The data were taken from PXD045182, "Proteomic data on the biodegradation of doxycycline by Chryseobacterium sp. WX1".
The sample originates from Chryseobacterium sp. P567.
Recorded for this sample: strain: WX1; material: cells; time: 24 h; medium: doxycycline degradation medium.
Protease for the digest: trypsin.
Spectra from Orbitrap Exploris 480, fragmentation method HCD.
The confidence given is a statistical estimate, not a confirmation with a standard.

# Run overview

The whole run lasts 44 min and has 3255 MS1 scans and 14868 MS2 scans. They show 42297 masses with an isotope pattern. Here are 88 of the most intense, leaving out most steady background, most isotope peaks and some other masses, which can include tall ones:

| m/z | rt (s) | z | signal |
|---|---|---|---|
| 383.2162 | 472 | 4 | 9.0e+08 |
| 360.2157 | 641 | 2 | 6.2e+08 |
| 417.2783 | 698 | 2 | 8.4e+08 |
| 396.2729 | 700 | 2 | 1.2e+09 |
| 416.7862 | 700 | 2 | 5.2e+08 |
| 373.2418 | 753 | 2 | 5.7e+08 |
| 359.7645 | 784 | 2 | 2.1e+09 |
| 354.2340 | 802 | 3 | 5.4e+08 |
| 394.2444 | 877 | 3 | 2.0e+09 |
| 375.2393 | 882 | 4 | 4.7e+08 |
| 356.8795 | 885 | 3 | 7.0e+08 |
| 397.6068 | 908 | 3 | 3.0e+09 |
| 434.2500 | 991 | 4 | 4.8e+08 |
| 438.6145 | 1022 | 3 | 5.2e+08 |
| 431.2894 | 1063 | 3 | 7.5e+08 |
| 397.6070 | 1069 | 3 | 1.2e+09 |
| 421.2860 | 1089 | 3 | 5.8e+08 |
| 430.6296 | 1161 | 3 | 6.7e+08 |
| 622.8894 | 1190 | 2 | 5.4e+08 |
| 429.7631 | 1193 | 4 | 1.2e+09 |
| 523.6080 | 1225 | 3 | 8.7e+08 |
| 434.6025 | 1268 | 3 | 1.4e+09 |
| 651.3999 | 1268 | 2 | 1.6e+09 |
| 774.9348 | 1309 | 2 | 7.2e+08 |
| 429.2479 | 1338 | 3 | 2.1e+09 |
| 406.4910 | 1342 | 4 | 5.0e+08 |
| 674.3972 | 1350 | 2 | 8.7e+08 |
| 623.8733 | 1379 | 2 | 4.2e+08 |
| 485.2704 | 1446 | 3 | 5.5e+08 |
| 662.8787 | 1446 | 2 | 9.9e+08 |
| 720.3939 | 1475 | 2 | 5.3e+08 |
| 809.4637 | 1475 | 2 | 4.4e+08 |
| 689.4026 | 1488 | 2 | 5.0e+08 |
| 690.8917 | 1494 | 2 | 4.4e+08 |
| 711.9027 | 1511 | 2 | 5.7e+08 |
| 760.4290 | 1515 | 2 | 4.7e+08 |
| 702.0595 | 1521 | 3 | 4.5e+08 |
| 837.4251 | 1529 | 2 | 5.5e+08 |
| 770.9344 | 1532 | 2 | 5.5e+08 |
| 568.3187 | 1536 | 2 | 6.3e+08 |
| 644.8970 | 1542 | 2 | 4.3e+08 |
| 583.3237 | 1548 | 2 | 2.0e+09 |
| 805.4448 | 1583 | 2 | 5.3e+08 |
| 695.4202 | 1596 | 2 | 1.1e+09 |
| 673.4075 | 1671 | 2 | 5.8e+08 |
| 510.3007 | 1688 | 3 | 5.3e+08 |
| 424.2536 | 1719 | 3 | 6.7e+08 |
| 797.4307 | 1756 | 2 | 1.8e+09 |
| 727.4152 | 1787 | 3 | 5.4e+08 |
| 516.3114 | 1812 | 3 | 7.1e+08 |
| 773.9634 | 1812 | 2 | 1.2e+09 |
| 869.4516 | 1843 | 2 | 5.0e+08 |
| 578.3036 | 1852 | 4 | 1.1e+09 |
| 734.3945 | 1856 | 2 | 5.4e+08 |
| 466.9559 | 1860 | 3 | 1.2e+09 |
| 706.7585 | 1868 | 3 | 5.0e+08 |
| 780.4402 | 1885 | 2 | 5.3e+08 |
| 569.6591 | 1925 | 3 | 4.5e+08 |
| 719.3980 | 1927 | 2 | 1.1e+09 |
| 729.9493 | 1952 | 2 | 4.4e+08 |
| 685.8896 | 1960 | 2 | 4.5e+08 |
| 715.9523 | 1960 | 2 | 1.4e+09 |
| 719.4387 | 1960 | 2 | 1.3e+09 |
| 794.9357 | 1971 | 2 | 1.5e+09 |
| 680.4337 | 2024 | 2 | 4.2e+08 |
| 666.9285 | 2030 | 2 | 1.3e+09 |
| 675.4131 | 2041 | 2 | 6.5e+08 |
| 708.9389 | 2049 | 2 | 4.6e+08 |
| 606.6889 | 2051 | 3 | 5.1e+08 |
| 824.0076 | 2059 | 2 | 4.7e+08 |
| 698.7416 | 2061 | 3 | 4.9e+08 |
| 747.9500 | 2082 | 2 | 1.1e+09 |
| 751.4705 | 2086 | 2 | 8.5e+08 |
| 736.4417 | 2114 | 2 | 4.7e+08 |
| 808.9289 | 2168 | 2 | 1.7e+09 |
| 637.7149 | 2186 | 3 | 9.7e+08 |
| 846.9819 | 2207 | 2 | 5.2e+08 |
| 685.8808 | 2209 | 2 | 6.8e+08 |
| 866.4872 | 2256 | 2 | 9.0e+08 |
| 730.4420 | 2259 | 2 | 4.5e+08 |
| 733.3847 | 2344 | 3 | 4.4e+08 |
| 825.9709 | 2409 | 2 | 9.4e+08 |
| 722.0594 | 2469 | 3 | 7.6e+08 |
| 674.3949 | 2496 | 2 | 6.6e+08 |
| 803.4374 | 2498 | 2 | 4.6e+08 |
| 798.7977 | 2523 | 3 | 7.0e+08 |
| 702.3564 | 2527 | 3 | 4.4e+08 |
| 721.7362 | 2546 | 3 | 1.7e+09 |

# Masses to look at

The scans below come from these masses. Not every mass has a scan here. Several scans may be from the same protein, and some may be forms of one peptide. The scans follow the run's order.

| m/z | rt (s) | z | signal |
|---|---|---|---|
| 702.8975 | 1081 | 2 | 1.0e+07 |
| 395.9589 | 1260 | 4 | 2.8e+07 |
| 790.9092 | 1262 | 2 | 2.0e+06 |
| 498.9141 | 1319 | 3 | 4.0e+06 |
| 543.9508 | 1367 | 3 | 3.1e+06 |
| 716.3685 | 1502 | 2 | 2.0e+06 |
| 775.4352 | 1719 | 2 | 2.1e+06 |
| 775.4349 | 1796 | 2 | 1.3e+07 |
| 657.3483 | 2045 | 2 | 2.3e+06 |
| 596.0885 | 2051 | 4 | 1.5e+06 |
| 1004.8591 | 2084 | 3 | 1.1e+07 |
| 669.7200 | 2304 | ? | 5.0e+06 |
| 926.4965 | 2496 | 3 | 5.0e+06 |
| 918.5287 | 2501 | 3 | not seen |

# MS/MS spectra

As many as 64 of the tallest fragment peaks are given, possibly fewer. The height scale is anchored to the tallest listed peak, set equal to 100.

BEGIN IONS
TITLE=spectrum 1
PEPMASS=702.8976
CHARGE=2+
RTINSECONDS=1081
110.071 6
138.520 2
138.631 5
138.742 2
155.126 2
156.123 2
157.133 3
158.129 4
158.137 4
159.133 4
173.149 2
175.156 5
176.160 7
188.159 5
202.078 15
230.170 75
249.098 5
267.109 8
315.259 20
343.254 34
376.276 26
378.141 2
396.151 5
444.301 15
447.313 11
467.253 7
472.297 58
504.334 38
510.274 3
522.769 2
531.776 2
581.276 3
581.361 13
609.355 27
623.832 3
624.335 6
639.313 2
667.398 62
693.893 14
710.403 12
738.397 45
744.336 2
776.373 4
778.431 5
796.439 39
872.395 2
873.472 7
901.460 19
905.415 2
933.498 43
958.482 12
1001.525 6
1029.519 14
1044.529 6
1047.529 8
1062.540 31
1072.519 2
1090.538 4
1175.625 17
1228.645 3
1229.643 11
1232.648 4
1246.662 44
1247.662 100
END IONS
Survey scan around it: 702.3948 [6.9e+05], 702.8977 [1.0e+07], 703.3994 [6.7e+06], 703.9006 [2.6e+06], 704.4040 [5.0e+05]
Best hit: (tmt)-LEHEYGAK(tmt) (99%)
Source protein: Peptide chain release factor 3 (prfC, A0A411DLG4, Chryseobacterium indologenes)
Ions assigned: 376.276 is y1 | 447.313 is y2 | 504.334 is y3 | 667.398 is y4 | 796.439 is y5 | 933.498 is y6 | 467.253 is y6 2+ | 1062.540 is y7 | 531.776 is y7 2+ | 343.254 is b1 | 472.297 is b2 | 609.355 is b3 | 738.397 is b4 | 901.460 is b5 | 958.482 is b6 | 1029.519 is b7 | 778.431 is y5-H2O | 1044.529 is y7-H2O | 522.769 is y7-H2O 2+ | 315.259 is a1 | 444.301 is a2 | 581.361 is a3 | 710.403 is a4 | 873.472 is a5 | 1001.525 is a7 | 693.893 is prec-H2O 2+ | 249.098 is EH-H2O internal | 267.109 is EH internal | 378.141 is EHE-H2O internal | 396.151 is EHE internal | 110.071 is immonium H | 230.170 is whole tag

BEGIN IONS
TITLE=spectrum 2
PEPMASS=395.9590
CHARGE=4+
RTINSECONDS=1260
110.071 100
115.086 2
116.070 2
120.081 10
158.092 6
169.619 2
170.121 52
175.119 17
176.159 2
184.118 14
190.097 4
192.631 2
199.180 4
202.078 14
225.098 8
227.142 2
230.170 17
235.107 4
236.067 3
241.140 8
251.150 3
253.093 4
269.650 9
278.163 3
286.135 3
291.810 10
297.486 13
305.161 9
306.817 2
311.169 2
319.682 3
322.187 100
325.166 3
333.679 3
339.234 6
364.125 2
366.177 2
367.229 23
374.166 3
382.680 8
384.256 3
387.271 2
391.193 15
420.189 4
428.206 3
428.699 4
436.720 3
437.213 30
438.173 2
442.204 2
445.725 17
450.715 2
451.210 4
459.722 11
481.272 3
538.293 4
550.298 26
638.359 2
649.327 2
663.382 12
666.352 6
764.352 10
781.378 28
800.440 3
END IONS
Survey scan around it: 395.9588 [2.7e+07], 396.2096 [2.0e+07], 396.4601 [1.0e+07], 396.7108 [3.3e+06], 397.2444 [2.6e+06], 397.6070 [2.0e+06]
Best hit: (tmt)-HNGQDHLLDFR (99%)
Source protein: Antibiotic biosynthesis monooxygenase (EU348_08865, A0A411DLS4, Chryseobacterium indologenes)
Ions assigned: 175.119 is y1 | 322.187 is y2 | 437.213 is y3 | 550.298 is y4 | 663.382 is y5 | 800.440 is y6 | 367.229 is b1 | 184.118 is b1 2+ | 481.272 is b2 | 241.140 is b2 2+ | 538.293 is b3 | 269.650 is b3 2+ | 666.352 is b4 | 333.679 is b4 2+ | 781.378 is b5 | 391.193 is b5 2+ | 459.722 is b6 2+ | 306.817 is b6 3+ | 158.092 is y1-NH3 | 305.161 is y2-NH3 | 420.189 is y3-NH3 | 649.327 is b4-NH3 | 325.166 is b4-NH3 2+ | 764.352 is b5-NH3 | 382.680 is b5-NH3 2+ | 450.715 is b6-H2O 2+ | 451.210 is b6-NH3 2+ | 339.234 is a1 | 638.359 is a4 | 225.098 is DH-CO internal | 251.150 is HL internal | 253.093 is DH internal | 366.177 is DHL internal | 438.173 is GQDH internal | 110.071 is immonium H | 120.081 is immonium F | 230.170 is whole tag

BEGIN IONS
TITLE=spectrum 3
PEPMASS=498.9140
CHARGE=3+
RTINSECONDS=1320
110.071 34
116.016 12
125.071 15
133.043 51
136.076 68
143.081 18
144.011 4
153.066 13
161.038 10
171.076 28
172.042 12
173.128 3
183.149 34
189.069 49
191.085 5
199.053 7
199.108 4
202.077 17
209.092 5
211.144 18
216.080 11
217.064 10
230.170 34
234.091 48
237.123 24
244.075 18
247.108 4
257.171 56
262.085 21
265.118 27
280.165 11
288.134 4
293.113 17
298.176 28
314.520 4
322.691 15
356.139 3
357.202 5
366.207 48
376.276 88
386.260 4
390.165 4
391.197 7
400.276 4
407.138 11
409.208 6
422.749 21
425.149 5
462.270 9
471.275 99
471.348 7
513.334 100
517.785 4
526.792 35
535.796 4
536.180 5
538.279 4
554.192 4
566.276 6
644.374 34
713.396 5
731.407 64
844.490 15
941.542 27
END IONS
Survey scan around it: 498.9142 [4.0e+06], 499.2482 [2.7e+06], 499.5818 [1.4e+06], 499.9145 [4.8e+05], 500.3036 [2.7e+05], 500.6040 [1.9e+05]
Best hit: C(cam)TYEPLSMHK(tmt) (99%)
Source protein: Peptide chain release factor 3 (prfC, A0A411DLG4, Chryseobacterium indologenes)
Ions assigned: 376.276 is y1 | 513.334 is y2 | 257.171 is y2 2+ | 644.374 is y3 | 322.691 is y3 2+ | 731.407 is y4 | 366.207 is y4 2+ | 844.490 is y5 | 422.749 is y5 2+ | 941.542 is y6 | 471.275 is y6 2+ | 535.796 is y7 2+ | 262.085 is b2 | 425.149 is b3 | 554.192 is b4 | 713.396 is y4-H2O | 357.202 is y4-H2O 2+ | 462.270 is y6-H2O 2+ | 526.792 is y7-H2O 2+ | 244.075 is b2-H2O | 407.138 is b3-H2O | 536.180 is b4-H2O | 133.043 is a1 | 234.091 is a2 | 183.149 is PL-CO internal | 211.144 is PL internal | 237.123 is TY-CO internal | 247.108 is TY-H2O internal | 265.118 is TY internal | 280.165 is PLS-H2O internal | 293.113 is YE internal | 298.176 is PLS internal | 356.139 is SMH internal | 390.165 is YEP internal | 566.276 is PLSMH internal | 110.071 is immonium H | 136.076 is immonium Y | 230.170 is whole tag

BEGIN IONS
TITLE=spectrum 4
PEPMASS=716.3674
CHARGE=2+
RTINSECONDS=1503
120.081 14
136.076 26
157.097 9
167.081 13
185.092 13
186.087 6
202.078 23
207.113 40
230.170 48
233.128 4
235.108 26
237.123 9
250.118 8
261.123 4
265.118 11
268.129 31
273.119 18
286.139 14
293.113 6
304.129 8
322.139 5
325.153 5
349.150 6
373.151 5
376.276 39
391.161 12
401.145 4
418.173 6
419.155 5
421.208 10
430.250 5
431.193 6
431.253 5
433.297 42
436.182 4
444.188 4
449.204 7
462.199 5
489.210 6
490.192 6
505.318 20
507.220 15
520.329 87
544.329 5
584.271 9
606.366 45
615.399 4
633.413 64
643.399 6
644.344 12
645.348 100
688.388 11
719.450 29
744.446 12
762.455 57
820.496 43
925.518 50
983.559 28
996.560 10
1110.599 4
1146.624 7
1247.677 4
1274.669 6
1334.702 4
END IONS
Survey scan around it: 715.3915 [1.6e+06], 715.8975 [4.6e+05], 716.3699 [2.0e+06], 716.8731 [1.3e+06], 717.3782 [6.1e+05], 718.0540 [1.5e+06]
Best hit: SFSNAYELSGK(tmt) (99%)
Source protein: 3-phosphoglycerate dehydrogenase (EU348_21270, A0A411DT63, Chryseobacterium indologenes)
Ions assigned: 376.276 is y1 | 433.297 is y2 | 520.329 is y3 | 633.413 is y4 | 762.455 is y5 | 925.518 is y6 | 996.560 is y7 | 1110.599 is y8 | 235.108 is b2 | 322.139 is b3 | 436.182 is b4 | 507.220 is b5 | 615.399 is y4-H2O | 744.446 is y5-H2O | 304.129 is b3-H2O | 418.173 is b4-H2O | 419.155 is b4-NH3 | 489.210 is b5-H2O | 490.192 is b5-NH3 | 207.113 is a2 | 186.087 is NA internal | 265.118 is YE-CO internal | 273.119 is SNA internal | 293.113 is YE internal | 349.150 is FSN internal | 120.081 is immonium F | 136.076 is immonium Y | 230.170 is whole tag

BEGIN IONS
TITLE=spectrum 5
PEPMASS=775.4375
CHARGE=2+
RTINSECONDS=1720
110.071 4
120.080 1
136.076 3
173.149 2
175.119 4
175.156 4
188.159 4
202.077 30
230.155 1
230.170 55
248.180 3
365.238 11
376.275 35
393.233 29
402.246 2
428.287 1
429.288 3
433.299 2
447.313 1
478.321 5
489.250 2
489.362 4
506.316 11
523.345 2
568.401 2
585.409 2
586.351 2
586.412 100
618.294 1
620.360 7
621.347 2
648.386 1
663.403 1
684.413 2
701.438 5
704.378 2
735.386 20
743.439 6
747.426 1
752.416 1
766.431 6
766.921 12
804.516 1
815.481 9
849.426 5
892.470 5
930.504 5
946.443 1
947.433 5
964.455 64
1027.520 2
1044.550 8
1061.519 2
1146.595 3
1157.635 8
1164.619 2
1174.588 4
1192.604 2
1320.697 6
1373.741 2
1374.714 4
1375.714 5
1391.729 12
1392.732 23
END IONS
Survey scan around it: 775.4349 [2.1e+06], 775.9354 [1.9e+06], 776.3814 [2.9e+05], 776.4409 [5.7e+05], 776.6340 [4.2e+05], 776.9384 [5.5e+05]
Best hit: (tmt)-YINN(deam)NDPLK(tmt) (99%)
Source protein: Peptide chain release factor 3 (prfC, A0A411DLG4, Chryseobacterium indologenes)
Ions assigned: 376.275 is y1 | 489.362 is y2 | 586.412 is y3 | 701.438 is y4 | 815.481 is y5 | 930.504 is y6 | 1044.550 is y7 | 1157.635 is y8 | 393.233 is b1 | 506.316 is b2 | 620.360 is b3 | 735.386 is b4 | 849.426 is b5 | 964.455 is b6 | 1174.588 is b8 | 568.401 is y3-H2O | 684.413 is y4-NH3 | 1027.520 is y7-NH3 | 946.443 is b6-H2O | 947.433 is b6-NH3 | 365.238 is a1 | 478.321 is a2 | 1146.595 is a8 | 766.431 is prec-H2O 2+ | 766.921 is prec-NH3 2+ | 136.076 is immonium Y | 230.170 is whole tag

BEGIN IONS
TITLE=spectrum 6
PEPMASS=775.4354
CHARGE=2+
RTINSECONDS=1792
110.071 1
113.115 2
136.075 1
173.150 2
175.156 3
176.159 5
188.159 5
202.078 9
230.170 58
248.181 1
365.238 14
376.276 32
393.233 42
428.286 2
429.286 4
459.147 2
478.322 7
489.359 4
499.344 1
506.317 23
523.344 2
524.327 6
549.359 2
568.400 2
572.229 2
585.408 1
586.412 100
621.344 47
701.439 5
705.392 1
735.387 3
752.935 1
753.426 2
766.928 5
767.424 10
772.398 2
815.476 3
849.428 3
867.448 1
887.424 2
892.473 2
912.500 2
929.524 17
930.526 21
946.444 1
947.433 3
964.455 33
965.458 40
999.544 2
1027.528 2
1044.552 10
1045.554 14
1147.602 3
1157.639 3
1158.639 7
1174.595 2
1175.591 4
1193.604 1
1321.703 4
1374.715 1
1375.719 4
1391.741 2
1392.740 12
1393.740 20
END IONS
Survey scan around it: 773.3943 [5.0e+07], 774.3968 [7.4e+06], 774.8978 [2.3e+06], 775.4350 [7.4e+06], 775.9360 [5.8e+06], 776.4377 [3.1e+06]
The same precursor as scan 5. A modification may sit on another residue here, which would move the fragments between the two sites. Recurring here: scan 5's b8, y1, y2, y3, y4, y5, y7 and y8.
Best hit: (tmt)-YIN(deam)NNDPLK(tmt) (99%)
Source protein: Peptide chain release factor 3 (prfC, A0A411DLG4, Chryseobacterium indologenes)
Ions assigned: 376.276 is y1 | 489.359 is y2 | 586.412 is y3 | 701.439 is y4 | 815.476 is y5 | 929.524 is y6 | 1044.552 is y7 | 1157.639 is y8 | 393.233 is b1 | 506.317 is b2 | 621.344 is b3 | 735.387 is b4 | 849.428 is b5 | 964.455 is b6 | 1174.595 is b8 | 568.400 is y3-H2O | 912.500 is y6-NH3 | 1027.528 is y7-NH3 | 946.444 is b6-H2O | 947.433 is b6-NH3 | 365.238 is a1 | 478.322 is a2 | 766.928 is prec-NH3 2+ | 459.147 is N(deam)NND internal | 136.075 is immonium Y | 230.170 is whole tag | 965.458 is b6 iso1

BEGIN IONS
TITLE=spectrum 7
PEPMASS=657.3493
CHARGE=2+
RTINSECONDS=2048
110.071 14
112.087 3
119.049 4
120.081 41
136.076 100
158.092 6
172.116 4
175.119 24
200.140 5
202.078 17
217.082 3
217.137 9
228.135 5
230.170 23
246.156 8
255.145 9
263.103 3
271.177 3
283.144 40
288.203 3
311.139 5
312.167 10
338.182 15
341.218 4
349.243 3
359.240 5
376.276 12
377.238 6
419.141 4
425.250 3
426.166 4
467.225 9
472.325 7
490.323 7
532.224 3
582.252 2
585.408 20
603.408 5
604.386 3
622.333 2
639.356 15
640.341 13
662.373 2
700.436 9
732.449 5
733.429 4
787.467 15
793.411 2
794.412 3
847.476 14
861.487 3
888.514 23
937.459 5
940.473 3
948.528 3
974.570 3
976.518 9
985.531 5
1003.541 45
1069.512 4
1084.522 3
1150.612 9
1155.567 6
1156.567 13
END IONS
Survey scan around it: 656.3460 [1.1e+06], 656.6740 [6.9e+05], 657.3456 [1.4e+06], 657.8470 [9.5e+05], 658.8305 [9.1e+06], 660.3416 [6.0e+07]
Best hit: (tmt)-FLLEDEYR (99%)
Source protein: Tyrosine recombinase XerC (xerD, A0A411DP27, Chryseobacterium indologenes)
Ions assigned: 175.119 is y1 | 338.182 is y2 | 467.225 is y3 | 582.252 is y4 | 937.459 is y7 | 377.238 is b1 | 490.323 is b2 | 603.408 is b3 | 732.449 is b4 | 847.476 is b5 | 976.518 is b6 | 158.092 is y1-NH3 | 349.243 is a1 | 948.528 is a6 | 112.087 is immonium R-NH3 | 120.081 is immonium F | 136.076 is immonium Y | 230.170 is whole tag

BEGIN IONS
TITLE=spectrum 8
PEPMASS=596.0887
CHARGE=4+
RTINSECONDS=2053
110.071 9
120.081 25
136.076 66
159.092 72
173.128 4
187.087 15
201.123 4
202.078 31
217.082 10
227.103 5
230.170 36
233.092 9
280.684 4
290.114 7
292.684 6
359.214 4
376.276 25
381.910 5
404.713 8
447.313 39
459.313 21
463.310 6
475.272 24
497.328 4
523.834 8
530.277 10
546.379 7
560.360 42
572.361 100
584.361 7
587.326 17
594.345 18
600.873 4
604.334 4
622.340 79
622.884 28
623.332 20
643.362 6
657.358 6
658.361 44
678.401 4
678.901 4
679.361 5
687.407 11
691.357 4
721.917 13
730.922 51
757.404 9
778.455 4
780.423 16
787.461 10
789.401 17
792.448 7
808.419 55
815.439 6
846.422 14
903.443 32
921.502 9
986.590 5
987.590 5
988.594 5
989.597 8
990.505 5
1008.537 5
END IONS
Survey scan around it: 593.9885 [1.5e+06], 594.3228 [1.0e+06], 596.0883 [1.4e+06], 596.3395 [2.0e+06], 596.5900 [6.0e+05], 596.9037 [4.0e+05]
Best hit: (tmt)-SGTFWLSETPEK(tmt)PSK(tmt) (99%)
Source protein: Endonuclease/exonuclease/phosphatase family protein (EG352_17870, A0AAD0Z233, Chryseobacterium indologenes)
Ions assigned: 376.276 is y1 | 463.310 is y2 | 560.360 is y3 | 280.684 is y3 2+ | 459.313 is y4 2+ | 523.834 is y5 2+ | 572.361 is y6 2+ | 381.910 is y6 3+ | 622.884 is y7 2+ | 687.407 is y8 2+ | 730.922 is y9 2+ | 787.461 is y10 2+ | 475.272 is b3 | 622.340 is b4 | 808.419 is b5 | 921.502 is b6 | 1008.537 is b7 | 678.401 is y8-H2O 2+ | 721.917 is y9-H2O 2+ | 778.455 is y10-H2O 2+ | 604.334 is b4-H2O | 594.345 is a4 | 780.423 is a5 | 173.128 is LS-CO internal | 201.123 is LS internal | 217.082 is SE internal | 227.103 is PE internal | 584.361 is PEK(tmt) internal | 120.081 is immonium F | 159.092 is immonium W | 230.170 is whole tag | 678.901 is y8-H2O 2+ iso1

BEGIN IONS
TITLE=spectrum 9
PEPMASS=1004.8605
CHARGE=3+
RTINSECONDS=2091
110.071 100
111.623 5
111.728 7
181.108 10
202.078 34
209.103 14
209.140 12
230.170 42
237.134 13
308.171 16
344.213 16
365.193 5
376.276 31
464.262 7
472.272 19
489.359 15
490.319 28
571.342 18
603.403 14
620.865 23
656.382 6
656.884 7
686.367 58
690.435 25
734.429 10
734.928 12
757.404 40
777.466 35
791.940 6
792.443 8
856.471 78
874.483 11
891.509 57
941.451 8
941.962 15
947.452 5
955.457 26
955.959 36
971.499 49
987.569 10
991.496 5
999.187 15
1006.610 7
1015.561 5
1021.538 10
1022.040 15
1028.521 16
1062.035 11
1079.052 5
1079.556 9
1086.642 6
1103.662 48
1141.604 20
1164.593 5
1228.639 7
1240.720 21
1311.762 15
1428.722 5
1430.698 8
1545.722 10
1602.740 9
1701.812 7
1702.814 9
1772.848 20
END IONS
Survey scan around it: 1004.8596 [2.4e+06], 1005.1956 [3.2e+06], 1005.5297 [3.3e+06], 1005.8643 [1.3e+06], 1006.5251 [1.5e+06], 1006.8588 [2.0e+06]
Best hit: (tmt)-NQVDAVN(deam)GLSSDDGVAHVLNSSLNK(tmt) (99%)
Source protein: DNA helicase RecQ (recQ, A0A5R9PSX4, Chryseobacterium indologenes)
Ions assigned: 376.276 is y1 | 490.319 is y2 | 603.403 is y3 | 690.435 is y4 | 777.466 is y5 | 891.509 is y6 | 1103.662 is y8 | 1240.720 is y9 | 620.865 is y9 2+ | 1311.762 is y10 | 656.382 is y10 2+ | 734.429 is y12 2+ | 791.940 is y13 2+ | 1021.538 is y18 2+ | 1079.052 is y19 2+ | 344.213 is b1 | 472.272 is b2 | 571.342 is b3 | 686.367 is b4 | 757.404 is b5 | 856.471 is b6 | 971.499 is b7 | 1028.521 is b8 | 1141.604 is b9 | 1228.639 is b10 | 1430.698 is b12 | 1545.722 is b13 | 1602.740 is b14 | 1701.812 is b15 | 1772.848 is b16 | 955.457 is b17 2+ | 874.483 is y6-NH3 | 987.569 is y7-NH3 | 1086.642 is y8-NH3 | 999.187 is prec-NH3 3+ | 181.108 is AH-CO internal | 209.103 is AH internal | 209.140 is HV-CO internal | 237.134 is HV internal | 308.171 is VAH internal | 365.193 is GVAH internal | 464.262 is HVLN internal | 110.071 is immonium H | 230.170 is whole tag | 656.884 is y10 2+ iso1 | 734.928 is y12 2+ iso1 | 792.443 is y13 2+ iso1 | 955.959 is b17 2+ iso1 | 1022.040 is y18 2+ iso1 | 1079.556 is y19 2+ iso1 | 1702.814 is b15 iso1

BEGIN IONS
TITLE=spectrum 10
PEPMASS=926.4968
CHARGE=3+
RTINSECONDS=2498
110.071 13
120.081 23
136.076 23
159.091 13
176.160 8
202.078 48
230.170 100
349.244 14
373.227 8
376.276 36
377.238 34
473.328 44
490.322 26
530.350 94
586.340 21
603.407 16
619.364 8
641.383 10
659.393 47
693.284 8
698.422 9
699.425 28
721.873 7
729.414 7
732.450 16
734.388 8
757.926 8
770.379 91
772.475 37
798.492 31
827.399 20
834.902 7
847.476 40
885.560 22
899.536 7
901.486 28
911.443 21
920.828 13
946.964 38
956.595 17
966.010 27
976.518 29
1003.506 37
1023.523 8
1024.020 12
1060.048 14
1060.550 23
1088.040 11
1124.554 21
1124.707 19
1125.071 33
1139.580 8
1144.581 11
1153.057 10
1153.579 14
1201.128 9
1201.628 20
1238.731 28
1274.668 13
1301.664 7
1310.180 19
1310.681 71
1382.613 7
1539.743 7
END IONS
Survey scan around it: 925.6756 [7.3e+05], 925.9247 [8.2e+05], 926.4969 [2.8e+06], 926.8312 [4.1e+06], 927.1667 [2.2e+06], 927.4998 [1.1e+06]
Relative to scan 7, the neutral mass is about 1463.78 Da heavier. Shared peaks include that scan's b1, b2, b3, b4, b5 and b6.
Best hit: (tmt)-FLLEDEYREDNPAALLEGPK(tmt) (99%)
Source protein: Tyrosine recombinase XerC (xerD, A0A411DP27, Chryseobacterium indologenes)
Ions assigned: 376.276 is y1 | 473.328 is y2 | 530.350 is y3 | 659.393 is y4 | 772.475 is y5 | 885.560 is y6 | 956.595 is y7 | 1238.731 is y10 | 901.486 is y14 2+ | 966.010 is y15 2+ | 1023.523 is y16 2+ | 1088.040 is y17 2+ | 1144.581 is y18 2+ | 1201.128 is y19 2+ | 377.238 is b1 | 490.322 is b2 | 603.407 is b3 | 732.450 is b4 | 847.476 is b5 | 976.518 is b6 | 1139.580 is b7 | 1539.743 is b10 | 770.379 is b10 2+ | 827.399 is b11 2+ | 911.443 is b13 2+ | 946.964 is b14 2+ | 1003.506 is b15 2+ | 1060.048 is b16 2+ | 641.383 is y4-H2O | 349.244 is a1 | 920.828 is prec-NH3 3+ | 120.081 is immonium F | 136.076 is immonium Y | 230.170 is whole tag | 1024.020 is y16 2+ iso1 | 1060.550 is b16 2+ iso1 | 1201.628 is y19 2+ iso1

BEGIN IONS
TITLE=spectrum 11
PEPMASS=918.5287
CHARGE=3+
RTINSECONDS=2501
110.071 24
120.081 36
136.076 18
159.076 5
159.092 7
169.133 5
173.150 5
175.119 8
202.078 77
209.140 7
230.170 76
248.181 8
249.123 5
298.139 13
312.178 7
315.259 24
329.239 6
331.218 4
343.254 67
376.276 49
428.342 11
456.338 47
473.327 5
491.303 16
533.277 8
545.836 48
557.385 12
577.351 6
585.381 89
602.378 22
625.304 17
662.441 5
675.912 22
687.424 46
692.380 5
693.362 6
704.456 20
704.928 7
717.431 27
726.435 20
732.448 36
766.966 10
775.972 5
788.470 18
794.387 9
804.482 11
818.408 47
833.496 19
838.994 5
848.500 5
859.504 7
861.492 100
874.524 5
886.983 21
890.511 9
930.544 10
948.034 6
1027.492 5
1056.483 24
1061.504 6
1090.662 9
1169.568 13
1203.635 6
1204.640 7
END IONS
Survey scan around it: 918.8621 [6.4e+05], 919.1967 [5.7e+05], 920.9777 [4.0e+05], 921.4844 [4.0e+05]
Best hit: (tmt)-K(tmt)IQFDLFTVGSEAATPVDK(tmt) (98%)
Source protein: Corrinoid adenosyltransferase (EU348_04865, A0A411DJL5, Chryseobacterium indologenes)
Ions assigned: 376.276 is y1 | 491.303 is y2 | 687.424 is y4 | 788.470 is y5 | 859.504 is y6 | 930.544 is y7 | 1203.635 is y10 | 1090.662 is b5 | 545.836 is b5 2+ | 602.378 is b6 2+ | 675.912 is b7 2+ | 726.435 is b8 2+ | 775.972 is b9 2+ | 804.482 is b10 2+ | 948.034 is b13 2+ | 717.431 is b8-H2O 2+ | 766.966 is b9-H2O 2+ | 838.994 is b11-H2O 2+ | 120.081 is immonium F | 230.170 is whole tag | 1204.640 is y10 iso1

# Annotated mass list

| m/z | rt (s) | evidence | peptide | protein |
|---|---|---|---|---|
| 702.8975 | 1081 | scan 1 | (tmt)-LEHEYGAK(tmt) | prfC |
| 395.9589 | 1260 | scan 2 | (tmt)-HNGQDHLLDFR | Antibiotic biosynthesis monooxygenase (A0A411DLS4) |
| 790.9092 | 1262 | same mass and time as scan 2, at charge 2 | (tmt)-HNGQDHLLDFR | Antibiotic biosynthesis monooxygenase (A0A411DLS4) |
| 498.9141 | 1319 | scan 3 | C(cam)TYEPLSMHK(tmt) | prfC |
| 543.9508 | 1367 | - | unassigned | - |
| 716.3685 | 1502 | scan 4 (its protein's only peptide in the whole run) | SFSNAYELSGK(tmt) | 3-phosphoglycerate dehydrogenase (A0A411DT63) (rests on one peptide) |
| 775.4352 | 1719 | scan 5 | (tmt)-YINN(deam)NDPLK(tmt) | prfC |
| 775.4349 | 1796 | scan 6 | (tmt)-YIN(deam)NNDPLK(tmt) | prfC |
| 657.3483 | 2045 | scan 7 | (tmt)-FLLEDEYR | xerD |
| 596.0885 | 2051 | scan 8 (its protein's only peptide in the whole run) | (tmt)-SGTFWLSETPEK(tmt)PSK(tmt) | Endonuclease/exonuclease/phosphatase family protein (A0AAD0Z233) (rests on one peptide) |
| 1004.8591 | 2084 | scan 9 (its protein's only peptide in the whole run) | (tmt)-NQVDAVN(deam)GLSSDDGVAHVLNSSLNK(tmt) | recQ (rests on one peptide) |
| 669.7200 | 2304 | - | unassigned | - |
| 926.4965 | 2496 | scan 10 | (tmt)-FLLEDEYREDNPAALLEGPK(tmt) | xerD |
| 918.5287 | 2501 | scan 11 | (tmt)-K(tmt)IQFDLFTVGSEAATPVDK(tmt) | Corrinoid adenosyltransferase (A0A411DJL5) |

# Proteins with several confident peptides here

- Scans 1, 3, 5 and 6: 3 peptides of Peptide chain release factor 3 (prfC, A0A411DLG4, Chryseobacterium indologenes). These scans cover residues 398-406 and 451-468 of its 531 residues.
- Scans 7 and 10: 2 peptides of Tyrosine recombinase XerC (xerD, A0A411DP27, Chryseobacterium indologenes). These scans cover residues 86-105 of its 304 residues.